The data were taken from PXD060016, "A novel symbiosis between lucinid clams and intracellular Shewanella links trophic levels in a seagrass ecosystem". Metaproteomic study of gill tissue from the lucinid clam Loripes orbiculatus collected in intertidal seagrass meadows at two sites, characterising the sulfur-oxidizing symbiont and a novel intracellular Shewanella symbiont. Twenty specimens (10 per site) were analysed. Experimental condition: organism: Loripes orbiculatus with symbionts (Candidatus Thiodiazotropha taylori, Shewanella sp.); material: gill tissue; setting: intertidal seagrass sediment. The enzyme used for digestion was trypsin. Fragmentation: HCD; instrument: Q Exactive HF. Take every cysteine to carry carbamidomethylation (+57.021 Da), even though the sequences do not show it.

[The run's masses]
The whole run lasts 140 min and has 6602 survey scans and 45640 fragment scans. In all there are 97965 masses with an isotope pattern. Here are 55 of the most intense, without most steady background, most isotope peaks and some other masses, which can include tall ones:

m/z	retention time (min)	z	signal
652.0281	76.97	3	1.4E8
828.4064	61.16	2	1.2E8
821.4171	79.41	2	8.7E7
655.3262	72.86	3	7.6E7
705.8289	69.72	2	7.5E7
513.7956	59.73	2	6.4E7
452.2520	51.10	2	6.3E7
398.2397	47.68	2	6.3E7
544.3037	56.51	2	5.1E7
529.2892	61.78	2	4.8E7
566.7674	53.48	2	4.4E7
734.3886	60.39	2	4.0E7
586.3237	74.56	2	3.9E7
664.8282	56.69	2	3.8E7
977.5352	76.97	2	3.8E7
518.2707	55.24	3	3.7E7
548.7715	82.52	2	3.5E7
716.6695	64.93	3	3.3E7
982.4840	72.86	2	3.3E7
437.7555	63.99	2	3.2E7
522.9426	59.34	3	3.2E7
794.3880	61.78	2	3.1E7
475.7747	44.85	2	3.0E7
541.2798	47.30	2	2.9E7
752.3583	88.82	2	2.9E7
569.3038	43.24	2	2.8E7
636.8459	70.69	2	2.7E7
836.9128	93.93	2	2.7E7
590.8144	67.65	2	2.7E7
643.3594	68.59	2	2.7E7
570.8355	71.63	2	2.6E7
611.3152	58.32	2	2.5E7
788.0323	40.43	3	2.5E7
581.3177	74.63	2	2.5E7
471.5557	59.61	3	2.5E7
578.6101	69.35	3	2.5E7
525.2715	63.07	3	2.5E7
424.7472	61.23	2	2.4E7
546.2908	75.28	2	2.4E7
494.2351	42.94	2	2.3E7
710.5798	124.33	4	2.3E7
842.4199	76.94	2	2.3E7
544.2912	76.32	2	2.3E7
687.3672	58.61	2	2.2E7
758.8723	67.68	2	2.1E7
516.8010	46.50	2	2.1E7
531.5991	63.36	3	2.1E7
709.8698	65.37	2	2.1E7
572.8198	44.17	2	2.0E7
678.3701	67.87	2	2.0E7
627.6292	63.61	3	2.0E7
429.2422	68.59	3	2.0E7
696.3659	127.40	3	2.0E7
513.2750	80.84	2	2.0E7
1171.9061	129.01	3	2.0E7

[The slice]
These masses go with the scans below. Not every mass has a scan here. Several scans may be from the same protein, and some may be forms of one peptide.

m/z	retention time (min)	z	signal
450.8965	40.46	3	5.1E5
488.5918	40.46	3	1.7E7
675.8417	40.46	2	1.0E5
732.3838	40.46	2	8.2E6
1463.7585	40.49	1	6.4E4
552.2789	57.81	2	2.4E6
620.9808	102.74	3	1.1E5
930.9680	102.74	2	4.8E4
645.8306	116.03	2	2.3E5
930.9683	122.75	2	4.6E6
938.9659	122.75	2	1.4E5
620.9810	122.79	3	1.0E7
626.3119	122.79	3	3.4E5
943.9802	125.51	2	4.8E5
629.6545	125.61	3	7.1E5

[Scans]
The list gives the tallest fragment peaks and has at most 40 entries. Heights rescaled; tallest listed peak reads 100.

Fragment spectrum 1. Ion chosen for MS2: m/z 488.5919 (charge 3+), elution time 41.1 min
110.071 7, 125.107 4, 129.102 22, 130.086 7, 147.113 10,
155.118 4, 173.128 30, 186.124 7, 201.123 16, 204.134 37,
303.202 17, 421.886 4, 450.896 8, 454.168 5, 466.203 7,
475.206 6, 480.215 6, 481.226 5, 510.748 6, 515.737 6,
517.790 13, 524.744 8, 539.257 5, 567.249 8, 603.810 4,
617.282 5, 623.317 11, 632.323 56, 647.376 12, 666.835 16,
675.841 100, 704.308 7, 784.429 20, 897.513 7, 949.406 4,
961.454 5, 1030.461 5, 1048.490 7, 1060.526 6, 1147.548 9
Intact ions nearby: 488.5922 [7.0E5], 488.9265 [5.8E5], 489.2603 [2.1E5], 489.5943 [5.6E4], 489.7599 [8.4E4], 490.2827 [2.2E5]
Interpretation: LSGGDHLHSGTVVGK [high]
Annotation: y14++ (675.841), y13++ (632.323), y2+ (204.134), a2+ (173.128), y1-H2O+ (129.102), y8+ (784.429), y3+ (303.202), b2+ (201.123), y14-H2O++ (666.835), y10++ (517.790), y7+ (647.376), y13-H2O++ (623.317), y1+ (147.113), y14+++ (450.896), b6+ (567.249), y1-NH3+ (130.086), y9+ (897.513), imm(H) (110.071), y2-H2O+ (186.124), b10+ (961.454), b10++ (481.226), a6+ (539.257), y12++ (603.810), y13+++ (421.886)

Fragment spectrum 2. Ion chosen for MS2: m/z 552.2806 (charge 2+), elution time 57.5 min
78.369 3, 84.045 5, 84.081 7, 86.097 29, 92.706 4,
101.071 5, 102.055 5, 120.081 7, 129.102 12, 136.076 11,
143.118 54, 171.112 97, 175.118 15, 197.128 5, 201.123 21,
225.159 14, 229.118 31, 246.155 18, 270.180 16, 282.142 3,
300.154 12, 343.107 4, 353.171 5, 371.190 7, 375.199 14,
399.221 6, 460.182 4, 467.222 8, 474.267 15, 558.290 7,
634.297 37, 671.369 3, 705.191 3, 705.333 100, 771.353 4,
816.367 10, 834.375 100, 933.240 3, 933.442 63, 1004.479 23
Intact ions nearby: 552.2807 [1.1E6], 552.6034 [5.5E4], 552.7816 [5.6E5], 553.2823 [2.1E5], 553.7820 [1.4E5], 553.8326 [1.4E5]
Interpretation: VAVEACVEAR [high]
Annotation: y7+ (834.375), y6+ (705.333), b2+ (171.112), y8+ (933.442), a2+ (143.118), y5+ (634.297), int. VE (229.118), y9+ (1004.479), int. VE-CO (201.123), y2+ (246.155), b3+ (270.180), y1+ (175.118), y4+ (474.267), y3+ (375.199), int. AVE (300.154), y7-H2O+ (816.367), y8++ (467.222), int. AVEA (371.190), b4+ (399.221), imm(E) (102.055), imm(E-H2O) (84.045), y6++ (353.171), int. VEAC (460.182), int. AVE-H2O (282.142)

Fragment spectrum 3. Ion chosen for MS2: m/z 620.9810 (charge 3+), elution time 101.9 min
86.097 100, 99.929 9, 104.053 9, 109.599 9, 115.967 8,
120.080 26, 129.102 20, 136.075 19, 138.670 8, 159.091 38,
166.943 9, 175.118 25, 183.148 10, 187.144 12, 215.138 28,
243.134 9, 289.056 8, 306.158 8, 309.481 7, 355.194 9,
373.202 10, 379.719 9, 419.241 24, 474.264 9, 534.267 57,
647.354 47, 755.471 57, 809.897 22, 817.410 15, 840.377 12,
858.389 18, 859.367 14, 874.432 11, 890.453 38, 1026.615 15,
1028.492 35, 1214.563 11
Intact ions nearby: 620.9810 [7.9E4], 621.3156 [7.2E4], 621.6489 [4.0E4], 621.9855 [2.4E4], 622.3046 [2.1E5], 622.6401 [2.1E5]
Interpretation: LEGDRDATLGWIDIMR [high]
Annotation: imm(L/I) (86.097), y4+ (534.267), y5+ (647.354), y7+ (890.453), imm(W) (159.091), b10+ (1028.492), a2+ (215.138), y1+ (175.118), y3+ (419.241), y14++ (809.897), b8+ (858.389), b8-H2O+ (840.377), b11+ (1214.563), y15++ (874.432), b2+ (243.134), imm(M) (104.053), y2+ (306.158)

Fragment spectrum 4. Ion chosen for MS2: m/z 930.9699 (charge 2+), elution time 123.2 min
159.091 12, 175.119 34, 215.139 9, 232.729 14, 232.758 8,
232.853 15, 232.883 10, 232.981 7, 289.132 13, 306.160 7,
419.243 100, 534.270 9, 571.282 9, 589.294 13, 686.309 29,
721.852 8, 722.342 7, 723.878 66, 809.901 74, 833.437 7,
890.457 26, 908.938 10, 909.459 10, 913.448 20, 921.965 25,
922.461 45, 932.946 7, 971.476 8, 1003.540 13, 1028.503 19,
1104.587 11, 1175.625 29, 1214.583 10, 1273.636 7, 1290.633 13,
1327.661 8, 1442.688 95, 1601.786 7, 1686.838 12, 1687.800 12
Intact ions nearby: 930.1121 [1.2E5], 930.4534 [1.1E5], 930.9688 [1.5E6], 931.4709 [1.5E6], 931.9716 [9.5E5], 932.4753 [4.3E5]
Same neutral mass as scan 3, in a different charge state, but 21 min later. The peaks in common include scan 3's b10+, b11+, y1+, y2+, y3+, y4+, y7+ and y14++.
Interpretation: LEGDRDATLGWIDIMR [high]
Annotation: y3+ (419.243), b13+ (1442.688), y14++ (809.901), y12++ (723.878), prec-NH3++ (922.461), y1+ (175.119), y10+ (1175.625), b6+ (686.309), y7+ (890.457), prec-H2O++ (921.965), b10+ (1028.503), y8+ (1003.540), y2-NH3+ (289.132), imm(W) (159.091), y9+ (1104.587), b11+ (1214.583), a2+ (215.139), y4+ (534.270), b5+ (571.282), b12+ (1327.661), b9+ (971.476), b13++ (721.852), y11-NH3+ (1273.636), y2+ (306.160), y6+ (833.437), y14-NH3+ (1601.786)

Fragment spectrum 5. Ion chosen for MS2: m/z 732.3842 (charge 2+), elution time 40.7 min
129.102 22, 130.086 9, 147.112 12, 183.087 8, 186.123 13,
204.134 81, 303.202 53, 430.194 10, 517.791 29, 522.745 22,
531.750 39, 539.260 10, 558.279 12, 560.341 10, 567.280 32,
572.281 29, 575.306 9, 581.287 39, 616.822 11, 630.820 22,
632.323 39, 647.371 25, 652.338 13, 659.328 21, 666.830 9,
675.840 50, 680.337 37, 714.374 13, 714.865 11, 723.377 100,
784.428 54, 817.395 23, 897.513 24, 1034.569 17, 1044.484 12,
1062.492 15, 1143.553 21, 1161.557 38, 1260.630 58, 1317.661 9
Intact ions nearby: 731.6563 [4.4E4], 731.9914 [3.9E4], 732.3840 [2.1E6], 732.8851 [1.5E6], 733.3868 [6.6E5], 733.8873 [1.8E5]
The same neutral mass as scan 1, at another charge and at about the same time. Recurring here: that scan's y2+, y3+, y7+, y8+, y9+, y10++, y13++ and y14++.
Interpretation: LSGGDHLHSGTVVGK [high]
Annotation: prec-H2O++ (723.377), y2+ (204.134), b13+ (1260.630), y8+ (784.428), y3+ (303.202), y14++ (675.840), b12++ (581.287), y13++ (632.323), b11++ (531.750), b12+ (1161.557), b7+ (680.337), b12-H2O++ (572.281), y10++ (517.791), y7+ (647.371), y9+ (897.513), b8+ (817.395), b13++ (630.820), y1-H2O+ (129.102), b11-H2O++ (522.745), b14++ (659.328), b12-H2O+ (1143.553), y10+ (1034.569), b11+ (1062.492), y2-H2O+ (186.123), a7+ (652.338), b11-H2O+ (1044.484), y1+ (147.112), y6+ (560.341), b5+ (430.194), y11++ (575.306), y1-NH3+ (130.086), b14+ (1317.661), y14-H2O++ (666.830)

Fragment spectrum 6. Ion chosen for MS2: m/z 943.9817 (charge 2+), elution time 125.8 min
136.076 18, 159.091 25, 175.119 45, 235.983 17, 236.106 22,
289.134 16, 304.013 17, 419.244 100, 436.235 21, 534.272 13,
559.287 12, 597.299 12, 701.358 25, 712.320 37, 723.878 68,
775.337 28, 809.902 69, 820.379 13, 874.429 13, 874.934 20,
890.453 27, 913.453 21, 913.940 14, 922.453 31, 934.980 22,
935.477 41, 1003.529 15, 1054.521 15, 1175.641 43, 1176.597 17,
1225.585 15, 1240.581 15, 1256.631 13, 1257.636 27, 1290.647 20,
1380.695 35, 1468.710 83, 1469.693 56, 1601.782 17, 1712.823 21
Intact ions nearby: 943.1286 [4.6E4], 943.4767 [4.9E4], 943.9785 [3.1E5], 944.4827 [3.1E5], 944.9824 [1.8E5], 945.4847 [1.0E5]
Relative to scan 4, this peptide measures about 26.02 Da heavier. The peaks in common include scan 4's y1+, y3+, y4+, y7+, y8+, y10+, y12++ and y14++. Moved by the same mass: scan 4's b5+ to 597.299, b6+ to 712.320, b10+ to 1054.521, b11+ to 1240.581, b13+ to 1468.710.
Interpretation: [Delta:H(2)C(2)]-LEGDRDATLGWIDIMR [medium]
Annotation: y3+ (419.244), b13+ (1468.710), y14++ (809.902), y12++ (723.878), y1+ (175.119), y10+ (1175.641), prec-NH3++ (935.477), b6+ (712.320), y7+ (890.453), imm(W) (159.091), prec-H2O++ (934.980), b15+ (1712.823), y11+ (1290.647), y15++ iso1 (874.934), y14-NH3+ (1601.782), y2-NH3+ (289.134), y8+ (1003.529), b10+ (1054.521), b11+ (1240.581), y15++ (874.429), y4+ (534.272), b5+ (597.299)

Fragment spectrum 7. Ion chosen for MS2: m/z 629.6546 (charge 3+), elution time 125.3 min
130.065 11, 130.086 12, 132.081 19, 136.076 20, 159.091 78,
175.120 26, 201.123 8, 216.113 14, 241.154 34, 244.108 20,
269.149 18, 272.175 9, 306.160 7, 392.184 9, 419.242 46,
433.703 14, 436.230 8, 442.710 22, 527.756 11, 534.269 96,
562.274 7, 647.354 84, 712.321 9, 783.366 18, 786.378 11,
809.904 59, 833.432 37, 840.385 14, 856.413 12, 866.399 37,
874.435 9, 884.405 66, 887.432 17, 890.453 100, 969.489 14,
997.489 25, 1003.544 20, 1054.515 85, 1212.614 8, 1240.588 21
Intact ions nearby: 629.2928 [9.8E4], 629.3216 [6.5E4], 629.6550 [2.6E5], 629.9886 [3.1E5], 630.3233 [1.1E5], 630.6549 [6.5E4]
Against scan 4, this peptide measures about 26.02 Da heavier. Shared peaks include that scan's y1+, y2+, y3+, y4+, y6+, y7+, y8+ and y14++. Shifted by that mass: scan 4's b6+ to 712.321, b9+ to 997.489, b10+ to 1054.515, b11+ to 1240.588.
Interpretation: [Delta:H(2)C(2)]-LEGDRDATLGWIDIMR [low]
Annotation: y7+ (890.453), y4+ (534.269), b10+ (1054.515), y5+ (647.354), imm(W) (159.091), b8+ (884.405), y14++ (809.904), y3+ (419.242), b8-H2O+ (866.399), y6+ (833.432), a2+ (241.154), y1+ (175.120), b9+ (997.489), b8++ (442.710), b11+ (1240.588), y8+ (1003.544), int. GW (244.108), b2+ (269.149), b7+ (783.366), b8-H2O++ (433.703), int. GW-CO (216.113), a8+ (856.413), b10++ (527.756), b7++ (392.184), b6+ (712.321), y15++ (874.435), y2+ (306.160)

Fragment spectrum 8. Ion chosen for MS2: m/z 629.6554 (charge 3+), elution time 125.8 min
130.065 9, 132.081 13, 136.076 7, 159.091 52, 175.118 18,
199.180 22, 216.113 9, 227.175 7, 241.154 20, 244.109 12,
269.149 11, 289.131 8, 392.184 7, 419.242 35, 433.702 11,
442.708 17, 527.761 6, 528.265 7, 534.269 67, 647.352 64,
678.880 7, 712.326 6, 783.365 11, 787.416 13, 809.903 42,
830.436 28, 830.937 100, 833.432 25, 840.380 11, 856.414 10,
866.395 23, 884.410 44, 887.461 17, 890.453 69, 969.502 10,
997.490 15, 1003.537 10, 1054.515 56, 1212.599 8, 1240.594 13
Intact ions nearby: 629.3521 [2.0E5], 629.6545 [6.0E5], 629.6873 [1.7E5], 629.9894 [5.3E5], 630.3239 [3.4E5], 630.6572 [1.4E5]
Against scan 4, this peptide measures about 26.02 Da heavier. Recurring here: that scan's y1+, y3+, y4+, y6+, y7+, y8+ and y14++. Moved by the same mass: scan 4's b6+ to 712.326, b9+ to 997.490, b10+ to 1054.515, b11+ to 1240.594.
Interpretation: [Delta:H(2)C(2)]-LEGDRDATLGWIDIMR [medium]
Annotation: y7+ (890.453), y4+ (534.269), y5+ (647.352), b10+ (1054.515), imm(W) (159.091), b8+ (884.410), y14++ (809.903), y3+ (419.242), y6+ (833.432), b8-H2O+ (866.395), a2+ (241.154), y1+ (175.118), b8++ (442.708), b9+ (997.490), b11+ (1240.594), int. GW (244.109), b2+ (269.149), b8-H2O++ (433.702), b7+ (783.365), a9+ (969.502), a8+ (856.414), y8+ (1003.537), int. GW-CO (216.113), y2-NH3+ (289.131), a11+ (1212.599), b10++ iso1 (528.265), b7++ (392.184), b10++ (527.761), b6+ (712.326)

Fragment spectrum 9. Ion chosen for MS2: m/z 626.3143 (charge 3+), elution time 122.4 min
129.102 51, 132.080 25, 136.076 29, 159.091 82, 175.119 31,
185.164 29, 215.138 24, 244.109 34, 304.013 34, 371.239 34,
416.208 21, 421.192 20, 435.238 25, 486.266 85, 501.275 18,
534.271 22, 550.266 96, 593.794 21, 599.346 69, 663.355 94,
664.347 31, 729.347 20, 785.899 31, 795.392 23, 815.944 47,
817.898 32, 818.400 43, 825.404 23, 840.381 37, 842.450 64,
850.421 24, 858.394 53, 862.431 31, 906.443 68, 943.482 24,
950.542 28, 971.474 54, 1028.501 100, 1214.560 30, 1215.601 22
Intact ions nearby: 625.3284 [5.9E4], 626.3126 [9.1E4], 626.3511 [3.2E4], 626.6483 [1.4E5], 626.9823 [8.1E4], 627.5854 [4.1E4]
Against scan 4, this peptide measures about 16.00 Da heavier. Shared peaks include scan 4's b9+, b10+, b11+ and y1+. Shifted by that mass, divided by the ion's charge: that scan's y3+ to 435.238, y4+ to 550.266, y7+ to 906.443, y14++ to 817.898.
Interpretation: LEGDRDATLGWIDIM[Oxidation]R [high]
Annotation: b10+ (1028.501), y4+ (550.266), y5+ (663.355), y4-CH4SO+ (486.266), imm(W) (159.091), y5-CH4SO+ (599.346), y7+ (906.443), y7-CH4SO+ (842.450), b9+ (971.474), b8+ (858.394), y14++ iso1 (818.400), b8-H2O+ (840.381), int. GW (244.109), y3-CH4SO+ (371.239), y14++ (817.898), y14-CH4SO++ (785.899), y1+ (175.119), b12++ (664.347), b11+ (1214.560), y3+ (435.238), a2+ (215.138), a9+ (943.482), y6-H2O++ (416.208), b8-NH3++ (421.192), y8-H2O++ (501.275)

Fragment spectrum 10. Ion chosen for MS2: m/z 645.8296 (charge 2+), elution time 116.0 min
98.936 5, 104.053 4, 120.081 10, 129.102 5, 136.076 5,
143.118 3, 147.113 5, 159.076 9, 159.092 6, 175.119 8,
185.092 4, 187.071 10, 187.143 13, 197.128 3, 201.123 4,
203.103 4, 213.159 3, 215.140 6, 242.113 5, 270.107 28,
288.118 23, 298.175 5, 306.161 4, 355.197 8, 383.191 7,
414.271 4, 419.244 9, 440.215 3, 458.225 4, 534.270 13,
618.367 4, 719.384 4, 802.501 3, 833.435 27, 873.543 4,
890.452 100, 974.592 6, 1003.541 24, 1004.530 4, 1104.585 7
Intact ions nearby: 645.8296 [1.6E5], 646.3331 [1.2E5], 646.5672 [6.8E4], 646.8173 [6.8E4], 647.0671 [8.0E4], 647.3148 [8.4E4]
Compared with scan 3, the neutral mass is about 570.28 Da lighter. Shared peaks include scan 3's y1+, y2+, y3+, y4+ and y7+. Shifted by that mass: scan 3's b8+ to 288.118 (b3+ here), b10+ to 458.225 (b5+ here).
Interpretation: DATLGWIDIMR [high]
Annotation: y7+ (890.452), b3-H2O+ (270.107), y6+ (833.435), y8+ (1003.541), b3+ (288.118), y4+ (534.270), int. TL-CO (187.143), b2+ (187.071), a2+ (159.076), y3+ (419.244), y1+ (175.119), b4-H2O+ (383.191), y9+ (1104.585), int. TL (215.140), imm(W) (159.092), imm(M) (104.053), y2+ (306.161), b5+ (458.225), b5-H2O+ (440.215), int. TL-H2O (197.128)

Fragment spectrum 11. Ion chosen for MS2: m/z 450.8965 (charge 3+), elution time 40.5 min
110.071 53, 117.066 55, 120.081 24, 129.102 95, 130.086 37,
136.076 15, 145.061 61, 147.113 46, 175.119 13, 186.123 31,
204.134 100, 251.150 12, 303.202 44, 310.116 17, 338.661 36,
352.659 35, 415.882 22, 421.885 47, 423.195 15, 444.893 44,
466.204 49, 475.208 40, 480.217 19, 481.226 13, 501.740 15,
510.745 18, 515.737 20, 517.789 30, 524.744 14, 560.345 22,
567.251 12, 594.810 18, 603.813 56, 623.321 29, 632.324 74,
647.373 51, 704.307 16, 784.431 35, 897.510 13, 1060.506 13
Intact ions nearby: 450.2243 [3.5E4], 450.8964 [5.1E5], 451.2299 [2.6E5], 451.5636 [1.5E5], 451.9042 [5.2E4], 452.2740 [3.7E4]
Relative to scan 5, this peptide measures about 113.09 Da lighter. The two peak together, so the shorter may have broken off the longer in the ion source. The peaks in common include that scan's y2+, y3+, y6+, y7+, y8+, y9+, y10++ and y13++. Shifted by that mass, divided by the ion's charge: that scan's b7+ to 567.251 (b6+ here), b8+ to 704.307 (b7+ here), b11++ to 475.208 (b10++ here), b12++ to 524.744 (b11++ here).
Interpretation: SGGDHLHSGTVVGK [high]
Annotation: y2+ (204.134), y1-H2O+ (129.102), y13++ (632.324), b2+ (145.061), y12++ (603.813), a2+ (117.066), imm(H) (110.071), y7+ (647.373), b10-H2O++ (466.204), y13+++ (421.885), y1+ (147.113), y3+ (303.202), prec-H2O+++ (444.893), b10++ (475.208), y1-NH3+ (130.086), y8+ (784.431), b7++ (352.659), y2-H2O+ (186.123), y10++ (517.789), y13-H2O++ (623.321), y6+ (560.345), b11-H2O++ (515.737), y12-H2O++ (594.810), int. GDH (310.116), b7+ (704.307), int. GDHL (423.195), b11++ (524.744), y9+ (897.510), int. HL (251.150), b6+ (567.251)

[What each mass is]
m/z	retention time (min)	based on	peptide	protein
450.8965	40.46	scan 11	SGGDHLHSGTVVGK	cbbL
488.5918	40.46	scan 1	LSGGDHLHSGTVVGK	cbbL
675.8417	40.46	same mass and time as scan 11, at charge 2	SGGDHLHSGTVVGK	cbbL
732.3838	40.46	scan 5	LSGGDHLHSGTVVGK	cbbL
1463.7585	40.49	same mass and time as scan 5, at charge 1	LSGGDHLHSGTVVGK	cbbL
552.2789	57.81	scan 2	VAVEACVEAR	cbbL
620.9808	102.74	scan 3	LEGDRDATLGWIDIMR	cbbL
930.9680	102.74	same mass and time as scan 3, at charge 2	LEGDRDATLGWIDIMR	cbbL
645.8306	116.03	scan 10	DATLGWIDIMR	cbbL
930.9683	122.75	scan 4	LEGDRDATLGWIDIMR	cbbL
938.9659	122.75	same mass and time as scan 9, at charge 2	LEGDRDATLGWIDIM[Oxidation]R	cbbL
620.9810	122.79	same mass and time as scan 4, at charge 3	LEGDRDATLGWIDIMR	cbbL
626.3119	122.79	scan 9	LEGDRDATLGWIDIM[Oxidation]R	cbbL
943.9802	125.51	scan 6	[Delta:H(2)C(2)]-LEGDRDATLGWIDIMR (uncertain)	cbbL, if the peptide is right
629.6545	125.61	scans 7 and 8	[Delta:H(2)C(2)]-LEGDRDATLGWIDIMR (uncertain)	cbbL, if the peptide is right

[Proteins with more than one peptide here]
- Scans 1, 2, 3, 4, 5, 9, 10 and 11: 5 peptides of Ribulose bisphosphate carboxylase large chain (cbbL, A0A944M9Q7, Candidatus Thiodiazotropha). These scans cover residues 312-342 and 414-423 of its 472 residues. Scans 6, 7 and 8 may belong here too.